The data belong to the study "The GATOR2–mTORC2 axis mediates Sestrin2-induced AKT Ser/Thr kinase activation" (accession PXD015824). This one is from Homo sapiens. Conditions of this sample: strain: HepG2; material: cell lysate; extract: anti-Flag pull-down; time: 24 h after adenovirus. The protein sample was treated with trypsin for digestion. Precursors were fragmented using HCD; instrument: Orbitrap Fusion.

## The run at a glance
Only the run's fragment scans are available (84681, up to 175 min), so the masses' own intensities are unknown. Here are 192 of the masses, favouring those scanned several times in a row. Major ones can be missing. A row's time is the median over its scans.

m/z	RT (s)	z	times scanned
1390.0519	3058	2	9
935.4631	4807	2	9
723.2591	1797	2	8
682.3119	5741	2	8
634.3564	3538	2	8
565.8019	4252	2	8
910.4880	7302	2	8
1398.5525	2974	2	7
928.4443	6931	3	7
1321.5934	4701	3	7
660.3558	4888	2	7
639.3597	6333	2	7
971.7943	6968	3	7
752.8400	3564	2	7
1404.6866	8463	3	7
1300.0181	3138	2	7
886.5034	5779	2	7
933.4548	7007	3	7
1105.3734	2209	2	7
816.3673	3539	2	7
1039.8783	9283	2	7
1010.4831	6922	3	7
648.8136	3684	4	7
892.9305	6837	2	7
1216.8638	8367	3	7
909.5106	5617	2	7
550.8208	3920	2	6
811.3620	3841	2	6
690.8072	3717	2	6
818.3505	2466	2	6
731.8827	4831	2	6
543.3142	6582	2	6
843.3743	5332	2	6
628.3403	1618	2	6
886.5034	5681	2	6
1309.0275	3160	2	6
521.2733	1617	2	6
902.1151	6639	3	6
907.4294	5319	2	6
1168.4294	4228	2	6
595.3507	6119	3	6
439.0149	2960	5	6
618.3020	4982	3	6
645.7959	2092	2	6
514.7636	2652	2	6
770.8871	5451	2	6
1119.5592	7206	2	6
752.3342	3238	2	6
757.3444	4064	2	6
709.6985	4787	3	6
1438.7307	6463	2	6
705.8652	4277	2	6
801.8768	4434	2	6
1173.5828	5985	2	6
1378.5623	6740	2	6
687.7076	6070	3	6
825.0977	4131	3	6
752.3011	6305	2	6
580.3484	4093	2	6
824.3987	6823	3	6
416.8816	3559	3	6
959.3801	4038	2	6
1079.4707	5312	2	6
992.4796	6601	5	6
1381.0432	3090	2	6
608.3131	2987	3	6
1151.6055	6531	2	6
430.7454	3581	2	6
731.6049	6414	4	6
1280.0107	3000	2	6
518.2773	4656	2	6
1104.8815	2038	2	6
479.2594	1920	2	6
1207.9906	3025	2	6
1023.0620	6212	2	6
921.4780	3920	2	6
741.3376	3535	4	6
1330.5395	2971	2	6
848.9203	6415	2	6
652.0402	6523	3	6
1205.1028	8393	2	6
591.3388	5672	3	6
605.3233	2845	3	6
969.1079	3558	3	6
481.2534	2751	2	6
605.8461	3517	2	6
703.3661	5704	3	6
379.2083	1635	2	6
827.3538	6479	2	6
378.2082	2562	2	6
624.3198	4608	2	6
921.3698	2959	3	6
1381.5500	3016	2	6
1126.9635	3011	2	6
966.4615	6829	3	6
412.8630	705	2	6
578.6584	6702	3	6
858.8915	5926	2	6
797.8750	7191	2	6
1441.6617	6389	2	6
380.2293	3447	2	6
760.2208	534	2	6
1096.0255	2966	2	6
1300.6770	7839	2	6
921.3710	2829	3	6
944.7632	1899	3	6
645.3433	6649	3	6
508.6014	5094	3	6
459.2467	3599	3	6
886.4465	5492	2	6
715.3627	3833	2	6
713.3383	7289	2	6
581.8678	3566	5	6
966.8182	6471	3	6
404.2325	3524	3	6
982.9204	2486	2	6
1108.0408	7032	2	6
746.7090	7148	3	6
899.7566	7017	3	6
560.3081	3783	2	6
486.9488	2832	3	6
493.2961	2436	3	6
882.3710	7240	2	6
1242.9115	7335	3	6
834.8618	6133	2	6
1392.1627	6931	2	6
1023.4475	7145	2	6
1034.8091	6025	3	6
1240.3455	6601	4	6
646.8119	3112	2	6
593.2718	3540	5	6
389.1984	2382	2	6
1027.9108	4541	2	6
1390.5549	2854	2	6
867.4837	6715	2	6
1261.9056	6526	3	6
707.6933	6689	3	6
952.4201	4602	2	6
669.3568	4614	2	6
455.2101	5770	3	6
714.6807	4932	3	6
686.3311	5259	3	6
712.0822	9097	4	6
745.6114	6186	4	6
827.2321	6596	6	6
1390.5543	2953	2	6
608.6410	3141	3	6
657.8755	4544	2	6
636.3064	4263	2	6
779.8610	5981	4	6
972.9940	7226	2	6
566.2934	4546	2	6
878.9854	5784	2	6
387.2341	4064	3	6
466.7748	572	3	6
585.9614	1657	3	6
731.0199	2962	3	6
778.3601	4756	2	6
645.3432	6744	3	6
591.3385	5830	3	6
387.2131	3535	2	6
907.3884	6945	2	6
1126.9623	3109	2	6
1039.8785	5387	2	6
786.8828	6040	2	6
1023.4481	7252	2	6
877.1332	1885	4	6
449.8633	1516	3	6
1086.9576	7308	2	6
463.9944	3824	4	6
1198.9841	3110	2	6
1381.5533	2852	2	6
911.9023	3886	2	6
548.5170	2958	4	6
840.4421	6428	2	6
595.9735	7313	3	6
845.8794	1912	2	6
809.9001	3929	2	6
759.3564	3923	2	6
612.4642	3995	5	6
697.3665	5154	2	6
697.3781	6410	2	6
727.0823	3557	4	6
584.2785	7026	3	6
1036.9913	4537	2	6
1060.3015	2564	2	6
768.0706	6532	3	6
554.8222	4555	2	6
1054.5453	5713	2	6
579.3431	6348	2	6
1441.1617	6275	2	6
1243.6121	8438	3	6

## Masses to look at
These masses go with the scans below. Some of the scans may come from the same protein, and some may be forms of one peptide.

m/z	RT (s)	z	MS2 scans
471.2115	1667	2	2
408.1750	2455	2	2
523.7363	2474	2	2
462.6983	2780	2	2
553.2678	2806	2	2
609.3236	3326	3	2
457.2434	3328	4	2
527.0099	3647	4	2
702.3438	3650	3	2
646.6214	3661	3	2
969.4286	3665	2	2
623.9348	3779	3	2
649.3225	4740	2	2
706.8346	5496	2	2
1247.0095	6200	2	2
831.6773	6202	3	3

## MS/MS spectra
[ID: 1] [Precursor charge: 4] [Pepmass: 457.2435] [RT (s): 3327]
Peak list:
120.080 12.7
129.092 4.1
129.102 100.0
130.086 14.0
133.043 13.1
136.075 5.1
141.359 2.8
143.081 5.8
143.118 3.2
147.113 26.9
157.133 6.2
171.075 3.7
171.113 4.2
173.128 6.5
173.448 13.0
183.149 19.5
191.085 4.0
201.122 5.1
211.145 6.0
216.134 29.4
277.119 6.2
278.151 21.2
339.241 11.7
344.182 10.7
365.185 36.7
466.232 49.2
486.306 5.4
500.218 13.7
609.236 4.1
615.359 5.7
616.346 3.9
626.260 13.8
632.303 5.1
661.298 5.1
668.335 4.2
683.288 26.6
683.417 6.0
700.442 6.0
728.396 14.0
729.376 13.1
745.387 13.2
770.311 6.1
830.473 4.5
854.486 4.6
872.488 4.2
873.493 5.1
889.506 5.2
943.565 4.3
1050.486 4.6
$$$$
Labelled peaks: 147.11 y1, 278.15 y2, 365.19 y3, 466.23 y4, 626.26 y5, 683.29 y6, 770.31 y7, 201.12 b2, 943.57 b8, 129.10 y1-H2O, 130.09 y1-NH3, 609.24 y5-NH3, 173.13 a2, 339.24 internal KPI, 486.31 internal PIKF, 120.08 F immonium, 133.04 C(cam) immonium
Top hit: ISKPIKFELSGC[+57.0215]TSMK
Estimated probability: 0.99
Protein: CCN family member 2 (CCN2, P29279)

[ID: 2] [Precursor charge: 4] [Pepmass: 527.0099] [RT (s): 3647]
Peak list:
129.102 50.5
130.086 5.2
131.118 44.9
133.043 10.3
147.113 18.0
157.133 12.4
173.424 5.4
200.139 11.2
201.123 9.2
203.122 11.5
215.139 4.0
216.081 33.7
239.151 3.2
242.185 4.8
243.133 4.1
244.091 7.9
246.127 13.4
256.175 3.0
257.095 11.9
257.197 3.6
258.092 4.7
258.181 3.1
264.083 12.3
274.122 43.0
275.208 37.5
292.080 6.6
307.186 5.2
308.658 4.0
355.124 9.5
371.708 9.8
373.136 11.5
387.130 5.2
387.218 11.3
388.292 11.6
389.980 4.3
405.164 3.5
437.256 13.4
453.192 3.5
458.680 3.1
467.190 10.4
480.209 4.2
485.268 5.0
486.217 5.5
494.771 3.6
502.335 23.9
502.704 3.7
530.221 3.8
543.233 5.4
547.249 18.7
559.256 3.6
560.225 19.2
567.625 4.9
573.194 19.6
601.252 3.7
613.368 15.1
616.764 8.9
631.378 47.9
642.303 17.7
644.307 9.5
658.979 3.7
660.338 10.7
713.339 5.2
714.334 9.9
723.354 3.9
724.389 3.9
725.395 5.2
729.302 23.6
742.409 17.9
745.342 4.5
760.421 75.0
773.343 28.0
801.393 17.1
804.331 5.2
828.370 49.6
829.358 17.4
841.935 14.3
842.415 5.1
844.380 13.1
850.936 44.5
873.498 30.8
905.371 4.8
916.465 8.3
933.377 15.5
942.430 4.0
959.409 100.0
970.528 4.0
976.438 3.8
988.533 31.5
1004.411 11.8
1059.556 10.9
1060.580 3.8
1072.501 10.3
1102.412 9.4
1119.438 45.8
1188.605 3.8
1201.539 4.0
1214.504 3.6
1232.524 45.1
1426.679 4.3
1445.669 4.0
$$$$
Labelled peaks: 147.11 y1, 275.21 y2, 388.29 y3, 502.34 y4, 631.38 y5, 760.42 y6, 873.50 y7, 437.26 y7++, 988.53 y8, 494.77 y8++, 1059.56 y9, 1188.61 y10, 723.35 y12++, 801.39 y13++, 850.94 y14++, 567.63 y14+++, 916.47 y15++, 274.12 b2, 405.16 b3, 660.34 b5, 559.26 b9++, 1232.52 b10, 616.76 b10++, 129.10 y1-H2O, 130.09 y1-NH3, 257.20 y2-H2O, 258.18 y2-NH3, 613.37 y5-H2O, 307.19 y5-H2O++, 742.41 y6-H2O, 371.71 y6-H2O++, 970.53 y8-H2O, 841.94 y14-H2O++, 842.42 y14-NH3++, 486.22 b4-H2O, 1214.50 b10-H2O, 246.13 a2, 215.14 internal LE-CO, 242.19 internal IK, 243.13 internal LE, 244.09 internal EN, 256.18 internal VR, 258.09 internal PC[+57.0215], 264.08 internal C[+57.0215]M-CO, 292.08 internal C[+57.0215]M, 355.12 internal EEN-H2O, 373.14 internal EEN, 387.22 internal MVR, 485.27 internal ENIK, 543.23 internal RPC[+57.0215]E, 547.25 internal C[+57.0215]MVR, 573.19 internal PC[+57.0215]EAD, 133.04 C(cam) immonium
Top hit: LC[+57.0215]MVRPC[+57.0215]EADLEENIKK
Estimated probability: 0.99
Protein: CCN family member 2 (CCN2, P29279)

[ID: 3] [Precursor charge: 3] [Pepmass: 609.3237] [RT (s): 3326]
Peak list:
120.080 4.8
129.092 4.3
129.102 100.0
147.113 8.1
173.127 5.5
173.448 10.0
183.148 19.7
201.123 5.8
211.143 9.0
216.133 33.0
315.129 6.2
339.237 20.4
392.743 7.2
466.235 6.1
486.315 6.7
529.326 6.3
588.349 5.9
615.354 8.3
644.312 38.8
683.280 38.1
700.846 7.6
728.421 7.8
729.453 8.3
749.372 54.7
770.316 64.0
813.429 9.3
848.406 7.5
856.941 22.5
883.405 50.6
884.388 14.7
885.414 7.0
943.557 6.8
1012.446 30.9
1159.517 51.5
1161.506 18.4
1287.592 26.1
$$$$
Same neutral mass as scan 1, at another charge and at about the same time. Recurring here: that scan's b2, b8, y1, y4, y6 and y7.
Labelled peaks: 147.11 y1, 466.24 y4, 683.28 y6, 770.32 y7, 883.41 y8, 1012.45 y9, 1159.52 y10, 1287.59 y11, 644.31 y11++, 700.85 y12++, 749.37 y13++, 813.43 y14++, 856.94 y15++, 201.12 b2, 943.56 b8, 129.10 y1-H2O, 173.13 a2, 183.15 internal PI-CO, 211.14 internal PI, 216.13 internal SK, 339.24 internal KPI, 615.35 internal PIKFE, 120.08 F immonium
Top hit: ISKPIKFELSGC[+57.0215]TSMK
Estimated probability: 0.99
Protein: CCN family member 2 (CCN2, P29279)

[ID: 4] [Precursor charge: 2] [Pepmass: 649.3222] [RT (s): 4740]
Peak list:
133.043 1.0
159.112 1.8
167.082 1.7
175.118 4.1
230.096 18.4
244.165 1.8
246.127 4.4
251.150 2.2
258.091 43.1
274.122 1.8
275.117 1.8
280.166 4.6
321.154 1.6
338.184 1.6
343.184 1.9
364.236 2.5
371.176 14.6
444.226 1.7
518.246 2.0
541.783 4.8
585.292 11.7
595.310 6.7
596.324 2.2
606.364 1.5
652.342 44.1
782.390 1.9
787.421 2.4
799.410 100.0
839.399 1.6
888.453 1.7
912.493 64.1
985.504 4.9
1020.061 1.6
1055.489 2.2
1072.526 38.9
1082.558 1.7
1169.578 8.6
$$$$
Labelled peaks: 175.12 y1, 338.18 y2, 652.34 y6, 799.41 y7, 912.49 y8, 1072.53 y9, 1169.58 y10, 585.29 y10++, 321.15 y2-NH3, 782.39 y7-NH3, 1055.49 y9-NH3, 230.10 internal PC[+57.0215]-CO, 246.13 internal C[+57.0215]I-CO, 258.09 internal PC[+57.0215], 274.12 internal C[+57.0215]I, 371.18 internal PC[+57.0215]I, 518.25 internal PC[+57.0215]IF, 133.04 C(cam) immonium
Top hit: GAPC[+57.0215]IFGGTVYR
Estimated probability: 0.99
Protein: CCN family member 2 (CCN2, P29279)

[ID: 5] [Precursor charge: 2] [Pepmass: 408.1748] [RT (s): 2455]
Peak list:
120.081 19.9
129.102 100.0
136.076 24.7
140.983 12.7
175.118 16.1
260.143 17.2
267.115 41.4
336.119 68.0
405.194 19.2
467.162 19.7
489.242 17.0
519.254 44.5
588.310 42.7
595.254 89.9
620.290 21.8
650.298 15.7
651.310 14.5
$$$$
Labelled peaks: 336.12 y3, 260.14 b2, 595.25 b5, 405.19 b3-H2O, 467.16 internal MYGD, 136.08 Y immonium
Top hit: KMYGDMA
Estimated probability: 0.95
Protein: CCN family member 2 (CCN2, P29279)

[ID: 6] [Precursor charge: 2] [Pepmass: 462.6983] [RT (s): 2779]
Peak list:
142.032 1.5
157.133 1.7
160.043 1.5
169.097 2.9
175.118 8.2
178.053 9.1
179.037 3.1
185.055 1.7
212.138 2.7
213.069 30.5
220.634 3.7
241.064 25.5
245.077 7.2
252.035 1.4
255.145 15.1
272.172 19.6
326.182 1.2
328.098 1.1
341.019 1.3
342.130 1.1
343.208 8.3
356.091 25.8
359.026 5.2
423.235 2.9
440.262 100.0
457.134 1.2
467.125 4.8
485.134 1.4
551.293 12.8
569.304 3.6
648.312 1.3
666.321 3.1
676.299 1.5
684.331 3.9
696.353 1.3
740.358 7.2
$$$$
Labelled peaks: 175.12 y1, 272.17 y2, 343.21 y3, 440.26 y4, 220.63 y4++, 569.30 y5, 684.33 y6, 241.06 b2, 356.09 b3, 485.13 b4, 255.15 y2-NH3, 326.18 y3-NH3, 423.24 y4-NH3, 551.29 y5-H2O, 666.32 y6-H2O, 467.13 b4-H2O, 213.07 a2, 328.10 a3, 169.10 internal PA, 245.08 internal DE, 342.13 internal PDE
Top hit: C[+39.9949]PDEPAPR
Estimated probability: 0.75
Lower-ranked matches: other - 0.25
Protein: CCN family member 2 (CCN2, P29279), if the peptide is right

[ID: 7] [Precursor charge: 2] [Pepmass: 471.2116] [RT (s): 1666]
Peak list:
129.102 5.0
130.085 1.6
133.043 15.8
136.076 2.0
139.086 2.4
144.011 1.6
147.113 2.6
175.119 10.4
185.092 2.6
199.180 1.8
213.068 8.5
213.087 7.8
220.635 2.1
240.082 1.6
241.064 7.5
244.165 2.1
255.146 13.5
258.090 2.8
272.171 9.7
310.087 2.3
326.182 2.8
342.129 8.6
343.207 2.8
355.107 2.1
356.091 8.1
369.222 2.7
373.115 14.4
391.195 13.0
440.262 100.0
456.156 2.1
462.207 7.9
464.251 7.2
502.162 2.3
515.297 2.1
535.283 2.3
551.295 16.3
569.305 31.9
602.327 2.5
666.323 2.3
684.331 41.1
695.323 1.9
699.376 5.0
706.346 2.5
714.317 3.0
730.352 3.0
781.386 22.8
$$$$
Labelled peaks: 175.12 y1, 272.17 y2, 343.21 y3, 440.26 y4, 220.64 y4++, 569.31 y5, 684.33 y6, 781.39 y7, 391.20 y7++, 258.09 b2, 373.12 b3, 502.16 b4, 255.15 y2-NH3, 326.18 y3-NH3, 551.30 y5-H2O, 666.32 y6-H2O, 240.08 b2-H2O, 355.11 b3-H2O, 133.04 a1, 462.21 prec-H2O++, 185.09 internal PD-CO, 213.09 internal PD, 342.13 internal PDE
Top hit: C[+57.0215]PDEPAPR
Estimated probability: 0.99
Protein: CCN family member 2 (CCN2, P29279)

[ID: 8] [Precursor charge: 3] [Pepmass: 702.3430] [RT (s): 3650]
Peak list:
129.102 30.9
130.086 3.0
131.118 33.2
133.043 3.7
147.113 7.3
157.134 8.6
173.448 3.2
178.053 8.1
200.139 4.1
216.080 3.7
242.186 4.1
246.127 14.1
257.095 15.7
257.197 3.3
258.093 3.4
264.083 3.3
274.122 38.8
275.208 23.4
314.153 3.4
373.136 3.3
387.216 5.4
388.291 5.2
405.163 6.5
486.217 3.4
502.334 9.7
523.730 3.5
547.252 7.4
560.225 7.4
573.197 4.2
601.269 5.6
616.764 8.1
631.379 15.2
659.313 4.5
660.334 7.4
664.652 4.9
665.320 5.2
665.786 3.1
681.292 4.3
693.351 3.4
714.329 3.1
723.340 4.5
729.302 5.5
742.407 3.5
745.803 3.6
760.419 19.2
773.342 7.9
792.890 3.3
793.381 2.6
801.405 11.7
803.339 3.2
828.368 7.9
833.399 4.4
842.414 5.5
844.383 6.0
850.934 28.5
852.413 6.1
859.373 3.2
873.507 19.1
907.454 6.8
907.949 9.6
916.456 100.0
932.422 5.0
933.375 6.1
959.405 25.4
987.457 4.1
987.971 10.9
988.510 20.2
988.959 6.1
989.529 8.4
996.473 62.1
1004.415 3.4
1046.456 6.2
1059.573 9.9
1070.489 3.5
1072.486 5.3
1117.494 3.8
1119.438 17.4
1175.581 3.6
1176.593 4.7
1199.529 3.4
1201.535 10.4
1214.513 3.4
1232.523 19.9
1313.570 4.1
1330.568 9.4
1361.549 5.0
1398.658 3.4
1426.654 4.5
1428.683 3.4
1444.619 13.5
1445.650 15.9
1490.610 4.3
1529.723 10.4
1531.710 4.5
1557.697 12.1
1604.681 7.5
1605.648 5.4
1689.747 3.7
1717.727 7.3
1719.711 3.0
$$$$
Same neutral mass as scan 2, at another charge and at about the same time. The peaks in common include that scan's y4, y5, y6, y7, y9, y13++, y14++ and y15++.
Labelled peaks: 147.11 y1, 275.21 y2, 388.29 y3, 502.33 y4, 631.38 y5, 760.42 y6, 873.51 y7, 1059.57 y9, 801.41 y13++, 850.93 y14++, 916.46 y15++, 996.47 y16++, 664.65 y16+++, 274.12 b2, 405.16 b3, 660.33 b5, 1046.46 b8, 523.73 b8++, 1117.49 b9, 1232.52 b10, 616.76 b10++, 1717.73 b14, 859.37 b14++, 129.10 y1-H2O, 130.09 y1-NH3, 257.20 y2-H2O, 742.41 y6-H2O, 1428.68 y12-NH3, 792.89 y13-NH3++, 842.41 y14-NH3++, 907.45 y15-H2O++, 907.95 y15-NH3++, 987.46 y16-H2O++, 486.22 b4-H2O, 1214.51 b10-H2O, 246.13 a2, 1689.75 a14, 242.19 internal IK, 258.09 internal PC[+57.0215], 373.14 internal EEN, 387.22 internal MVR, 547.25 internal C[+57.0215]MVR, 573.20 internal PC[+57.0215]EAD, 133.04 C(cam) immonium
Top hit: LC[+57.0215]MVRPC[+57.0215]EADLEENIKK
Estimated probability: 0.99
Protein: CCN family member 2 (CCN2, P29279)

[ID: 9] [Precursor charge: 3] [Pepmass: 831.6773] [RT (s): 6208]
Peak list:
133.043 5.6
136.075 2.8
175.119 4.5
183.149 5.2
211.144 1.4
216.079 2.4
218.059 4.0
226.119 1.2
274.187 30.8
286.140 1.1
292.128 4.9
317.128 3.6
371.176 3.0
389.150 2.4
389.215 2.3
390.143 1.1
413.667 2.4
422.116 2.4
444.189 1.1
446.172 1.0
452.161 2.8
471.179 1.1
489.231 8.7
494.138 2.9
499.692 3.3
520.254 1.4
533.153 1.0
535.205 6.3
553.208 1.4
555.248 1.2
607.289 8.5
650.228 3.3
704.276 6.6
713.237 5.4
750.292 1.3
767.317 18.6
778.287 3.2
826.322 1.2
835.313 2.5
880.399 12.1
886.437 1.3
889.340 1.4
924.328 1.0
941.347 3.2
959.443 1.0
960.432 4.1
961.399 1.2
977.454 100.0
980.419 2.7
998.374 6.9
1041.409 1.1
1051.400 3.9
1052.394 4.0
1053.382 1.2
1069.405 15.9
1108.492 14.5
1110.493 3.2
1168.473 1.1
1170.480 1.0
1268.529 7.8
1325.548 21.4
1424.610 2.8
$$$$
Labelled peaks: 175.12 y1, 274.19 y2, 389.22 y3, 520.25 y4, 607.29 y5, 767.32 y6, 880.40 y7, 977.45 y8, 489.23 y8++, 1108.49 y9, 1268.53 y10, 1325.55 y11, 1424.61 y12, 292.13 b2, 452.16 b3, 553.21 b4, 713.24 b5, 826.32 b6, 941.35 b7, 998.37 b8, 1069.41 b9, 1168.47 b10, 750.29 y6-NH3, 959.44 y8-H2O, 960.43 y8-NH3, 924.33 b7-NH3, 1051.40 b9-H2O, 1041.41 a9, 183.15 internal PL-CO, 211.14 internal PL, 218.06 internal GC[+57.0215], 286.14 internal LDG, 317.13 internal VGC[+57.0215], 371.18 internal PLC[+57.0215], 389.15 internal C[+57.0215]LD, 390.14 internal QC[+57.0215]T, 422.12 internal C[+57.0215]TC[+57.0215], 446.17 internal C[+57.0215]LDG, 494.14 internal C[+57.0215]SMD, 704.28 internal PLC[+57.0215]SMD, 133.04 C(cam) immonium, 136.08 Y immonium, 1052.39 b9-H2O iso1
Top hit: YQC[+57.0215]TC[+57.0215]LDGAVGC[+57.0215]MPLC[+57.0215]SMDVR
Estimated probability: 0.99
Protein: CCN family member 2 (CCN2, P29279)

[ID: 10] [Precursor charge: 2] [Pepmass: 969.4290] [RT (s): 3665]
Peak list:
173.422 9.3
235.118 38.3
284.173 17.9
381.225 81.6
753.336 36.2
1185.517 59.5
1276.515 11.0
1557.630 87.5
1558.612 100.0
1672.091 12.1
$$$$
Labelled peaks: 284.17 y2, 381.23 y3, 753.34 y6, 1185.52 b10, 1557.63 b13, 235.12 internal PH
Top hit: [-17.0265]-QLGELC[+57.0215]TERDPC[+57.0215]DPHK
Estimated probability: 0.60
Lower-ranked matches: other - 0.40
Protein: CCN family member 2 (CCN2, P29279), if the peptide is right

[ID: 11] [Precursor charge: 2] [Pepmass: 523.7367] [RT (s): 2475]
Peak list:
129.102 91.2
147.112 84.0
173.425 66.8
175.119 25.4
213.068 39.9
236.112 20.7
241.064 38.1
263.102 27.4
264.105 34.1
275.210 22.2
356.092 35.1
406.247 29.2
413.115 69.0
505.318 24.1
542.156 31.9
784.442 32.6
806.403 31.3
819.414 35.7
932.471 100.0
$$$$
Labelled peaks: 147.11 y1, 275.21 y2, 406.25 y3, 505.32 y4, 806.40 y7, 241.06 b2, 356.09 b3, 413.12 b4, 542.16 b5, 129.10 y1-H2O, 213.07 a2
Top hit: C[+39.9949]PDGEVMKK
Estimated probability: 0.75
Lower-ranked matches: other - 0.25
Protein: CCN family member 2 (CCN2, P29279), if the peptide is right

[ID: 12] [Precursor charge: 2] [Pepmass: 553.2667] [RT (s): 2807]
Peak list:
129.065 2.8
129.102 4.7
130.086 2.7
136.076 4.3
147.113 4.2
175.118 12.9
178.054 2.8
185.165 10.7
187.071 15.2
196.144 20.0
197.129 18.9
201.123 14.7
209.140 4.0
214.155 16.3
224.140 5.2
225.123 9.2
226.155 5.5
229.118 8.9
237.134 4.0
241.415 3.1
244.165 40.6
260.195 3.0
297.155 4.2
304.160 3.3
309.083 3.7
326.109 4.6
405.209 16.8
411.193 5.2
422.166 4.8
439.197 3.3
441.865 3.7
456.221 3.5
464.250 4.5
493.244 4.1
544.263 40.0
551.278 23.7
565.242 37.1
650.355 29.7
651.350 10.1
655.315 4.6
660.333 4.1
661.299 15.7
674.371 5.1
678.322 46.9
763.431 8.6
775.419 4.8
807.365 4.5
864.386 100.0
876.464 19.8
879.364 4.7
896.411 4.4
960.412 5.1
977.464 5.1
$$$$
Labelled peaks: 175.12 y1, 304.16 y2, 405.21 y3, 565.24 y4, 678.32 y5, 807.37 y6, 864.39 y7, 977.46 y8, 661.30 y5-NH3, 224.14 b2-H2O, 225.12 b2-NH3, 411.19 b4-NH3, 214.16 a2, 544.26 prec-H2O++, 187.07 internal GE
Top hit: QLGELC[+57.0215]TER
Estimated probability: 0.99
Protein: CCN family member 2 (CCN2, P29279)

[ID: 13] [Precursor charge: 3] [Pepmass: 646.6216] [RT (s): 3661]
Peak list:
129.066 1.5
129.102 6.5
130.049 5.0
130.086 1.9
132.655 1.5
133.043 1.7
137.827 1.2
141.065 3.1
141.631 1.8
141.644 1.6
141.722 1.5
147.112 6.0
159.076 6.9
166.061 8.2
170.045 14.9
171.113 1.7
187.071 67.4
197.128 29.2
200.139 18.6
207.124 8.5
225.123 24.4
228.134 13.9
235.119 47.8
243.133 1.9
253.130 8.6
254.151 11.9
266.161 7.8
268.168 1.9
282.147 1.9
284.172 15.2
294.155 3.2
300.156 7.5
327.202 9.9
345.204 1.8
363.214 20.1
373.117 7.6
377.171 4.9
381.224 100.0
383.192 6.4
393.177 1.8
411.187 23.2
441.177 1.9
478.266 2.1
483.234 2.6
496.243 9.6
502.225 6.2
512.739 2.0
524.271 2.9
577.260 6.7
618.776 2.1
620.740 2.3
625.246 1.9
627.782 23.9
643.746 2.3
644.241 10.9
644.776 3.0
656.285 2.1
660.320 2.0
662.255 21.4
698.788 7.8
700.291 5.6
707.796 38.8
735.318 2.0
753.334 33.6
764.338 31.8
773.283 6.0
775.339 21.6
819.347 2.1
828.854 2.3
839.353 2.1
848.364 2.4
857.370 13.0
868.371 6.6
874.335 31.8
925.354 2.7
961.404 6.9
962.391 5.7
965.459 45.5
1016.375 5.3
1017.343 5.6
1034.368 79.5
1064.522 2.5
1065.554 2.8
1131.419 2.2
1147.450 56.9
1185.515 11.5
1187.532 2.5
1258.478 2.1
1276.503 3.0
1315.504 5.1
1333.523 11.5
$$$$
Labelled peaks: 147.11 y1, 284.17 y2, 381.22 y3, 656.29 y5, 753.33 y6, 377.17 y6++, 868.37 y7, 512.74 y8++, 577.26 y9++, 627.78 y10++, 707.80 y11++, 764.34 y12++, 828.85 y13++, 857.37 y14++, 225.12 b2, 282.15 b3, 411.19 b4, 524.27 b5, 1185.52 b10, 129.10 y1-H2O, 130.09 y1-NH3, 266.16 y2-H2O, 363.21 y3-H2O, 735.32 y6-H2O, 618.78 y10-H2O++, 698.79 y11-H2O++, 848.36 y14-H2O++, 393.18 b4-H2O, 197.13 a2, 254.15 a3, 383.19 a4, 300.16 internal LGE, 373.12 internal DPC[+57.0215], 502.23 internal TERD, 133.04 C(cam) immonium
Top hit: [-17.0265]-QLGELC[+57.0215]TERDPC[+57.0215]DPHK
Estimated probability: 0.99
Protein: CCN family member 2 (CCN2, P29279)
Probably mixed in: NLVPGESVYGEK, charge 2, m/z 646.33; its peaks: 228.13 b2, 327.20 b3, 496.24 y4, 965.46 y9, 1064.52 y10

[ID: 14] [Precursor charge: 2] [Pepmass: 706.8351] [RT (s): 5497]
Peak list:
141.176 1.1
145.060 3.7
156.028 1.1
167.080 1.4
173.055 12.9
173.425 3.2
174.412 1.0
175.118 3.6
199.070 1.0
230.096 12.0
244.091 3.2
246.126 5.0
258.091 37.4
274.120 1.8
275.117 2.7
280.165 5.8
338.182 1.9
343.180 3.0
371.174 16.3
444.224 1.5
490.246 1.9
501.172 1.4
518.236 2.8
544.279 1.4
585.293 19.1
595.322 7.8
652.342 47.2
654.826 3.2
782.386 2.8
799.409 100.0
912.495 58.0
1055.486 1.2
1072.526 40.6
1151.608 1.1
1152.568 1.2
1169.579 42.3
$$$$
Compared with scan 4, the neutral mass is about 115.03 Da heavier. Shared peaks include that scan's y1, y2, y6, y7, y8, y9, y10 and y10++.
Labelled peaks: 175.12 y1, 338.18 y2, 595.32 y5, 652.34 y6, 799.41 y7, 912.50 y8, 1072.53 y9, 1169.58 y10, 585.29 y10++, 173.06 b2, 244.09 b3, 501.17 b5, 782.39 y7-NH3, 145.06 a2, 230.10 internal PC[+57.0215]-CO, 246.13 internal C[+57.0215]I-CO, 258.09 internal PC[+57.0215], 274.12 internal C[+57.0215]I, 371.17 internal PC[+57.0215]I
Top hit: DGAPC[+57.0215]IFGGTVYR
Estimated probability: 0.99
Protein: CCN family member 2 (CCN2, P29279)

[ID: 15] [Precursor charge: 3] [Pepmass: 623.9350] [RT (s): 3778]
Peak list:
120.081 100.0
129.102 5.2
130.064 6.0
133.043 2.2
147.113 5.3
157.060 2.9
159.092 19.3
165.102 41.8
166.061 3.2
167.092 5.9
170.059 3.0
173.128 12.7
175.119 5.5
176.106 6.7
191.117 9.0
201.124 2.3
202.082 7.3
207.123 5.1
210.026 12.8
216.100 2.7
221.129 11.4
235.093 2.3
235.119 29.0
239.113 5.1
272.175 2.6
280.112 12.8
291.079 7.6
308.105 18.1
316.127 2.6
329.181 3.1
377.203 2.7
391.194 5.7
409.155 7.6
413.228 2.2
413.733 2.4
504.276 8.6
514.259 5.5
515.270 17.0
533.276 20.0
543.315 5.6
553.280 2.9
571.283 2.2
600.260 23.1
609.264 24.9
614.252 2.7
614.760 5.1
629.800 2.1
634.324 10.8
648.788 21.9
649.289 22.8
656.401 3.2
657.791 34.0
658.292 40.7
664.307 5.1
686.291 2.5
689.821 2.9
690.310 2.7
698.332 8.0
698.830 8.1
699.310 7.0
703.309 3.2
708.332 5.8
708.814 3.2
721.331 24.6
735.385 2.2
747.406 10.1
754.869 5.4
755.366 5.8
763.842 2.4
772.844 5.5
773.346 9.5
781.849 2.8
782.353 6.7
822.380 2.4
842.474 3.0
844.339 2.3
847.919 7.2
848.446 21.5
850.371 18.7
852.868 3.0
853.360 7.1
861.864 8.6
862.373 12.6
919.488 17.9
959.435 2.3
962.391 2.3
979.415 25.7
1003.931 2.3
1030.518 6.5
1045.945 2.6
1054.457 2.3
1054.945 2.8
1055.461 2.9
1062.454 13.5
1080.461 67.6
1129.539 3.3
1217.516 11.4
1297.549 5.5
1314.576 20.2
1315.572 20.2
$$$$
Labelled peaks: 175.12 y1, 391.19 y3, 504.28 y4, 664.31 y5, 721.33 y6, 850.37 y7, 979.42 y8, 1080.46 y9, 1217.52 y10, 609.26 y10++, 1314.58 y11, 657.79 y11++, 781.85 y13++, 861.86 y14++, 308.11 b2, 962.39 y8-NH3, 1062.45 y9-H2O, 600.26 y10-H2O++, 1297.55 y11-NH3, 648.79 y11-H2O++, 699.31 y12-H2O++, 772.84 y13-H2O++, 280.11 a2, 173.13 internal LS-CO, 201.12 internal LS, 207.12 internal PH-CO, 235.12 internal PH, 239.11 internal HT, 409.16 internal C[+57.0215]FT, 120.08 F immonium, 133.04 C(cam) immonium, 649.29 y11-H2O++ iso1, 658.29 y11++ iso1, 773.35 y13-H2O++ iso1, 862.37 y14++ iso1, 1315.57 y11 iso1
Top hit: FC[+57.0215]FTPHTEEGC[+57.0215]LSER
Estimated probability: 0.99
Protein: Fatty acid synthase (FASN, P49327)

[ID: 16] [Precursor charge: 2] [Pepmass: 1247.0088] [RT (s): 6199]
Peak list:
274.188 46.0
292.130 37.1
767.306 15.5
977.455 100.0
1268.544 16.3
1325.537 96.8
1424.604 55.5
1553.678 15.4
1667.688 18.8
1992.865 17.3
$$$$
Same neutral mass as scan 9, in a different charge state and at about the same time. Recurring here: scan 9's b2, y2, y6, y8, y10, y11 and y12.
Labelled peaks: 274.19 y2, 767.31 y6, 977.46 y8, 1268.54 y10, 1325.54 y11, 1424.60 y12, 1667.69 y15, 292.13 b2
Top hit: YQC[+57.0215]TC[+57.0215]LDGAVGC[+57.0215]MPLC[+57.0215]SMDVR
Estimated probability: 0.90
Protein: CCN family member 2 (CCN2, P29279)

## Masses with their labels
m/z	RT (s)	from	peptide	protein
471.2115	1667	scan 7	C[+57.0215]PDEPAPR	CCN2
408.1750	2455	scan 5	KMYGDMA	CCN2
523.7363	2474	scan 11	C[+39.9949]PDGEVMKK (uncertain)	CCN2, if the peptide is right
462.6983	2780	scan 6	C[+39.9949]PDEPAPR (uncertain)	CCN2, if the peptide is right
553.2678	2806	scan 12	QLGELC[+57.0215]TER	CCN2
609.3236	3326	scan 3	ISKPIKFELSGC[+57.0215]TSMK	CCN2
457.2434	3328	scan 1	ISKPIKFELSGC[+57.0215]TSMK	CCN2
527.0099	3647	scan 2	LC[+57.0215]MVRPC[+57.0215]EADLEENIKK	CCN2
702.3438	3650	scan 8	LC[+57.0215]MVRPC[+57.0215]EADLEENIKK	CCN2
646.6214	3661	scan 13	[-17.0265]-QLGELC[+57.0215]TERDPC[+57.0215]DPHK	CCN2
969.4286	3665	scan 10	[-17.0265]-QLGELC[+57.0215]TERDPC[+57.0215]DPHK (uncertain)	CCN2, if the peptide is right
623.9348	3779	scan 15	FC[+57.0215]FTPHTEEGC[+57.0215]LSER	FASN
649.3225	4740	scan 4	GAPC[+57.0215]IFGGTVYR	CCN2
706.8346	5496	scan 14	DGAPC[+57.0215]IFGGTVYR	CCN2
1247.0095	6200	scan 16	YQC[+57.0215]TC[+57.0215]LDGAVGC[+57.0215]MPLC[+57.0215]SMDVR	CCN2
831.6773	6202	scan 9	YQC[+57.0215]TC[+57.0215]LDGAVGC[+57.0215]MPLC[+57.0215]SMDVR	CCN2

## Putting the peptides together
- Scans 1, 2, 3, 4, 5, 7, 8, 9, 12, 13, 14 and 16: 9 peptides of CCN family member 2 (CCN2, P29279). These scans cover residues 35-42, 63-78, 99-111, 122-142, 236-252, 262-277 and 343-349 of its 349 residues. Scans 6, 10 and 11 may belong here too.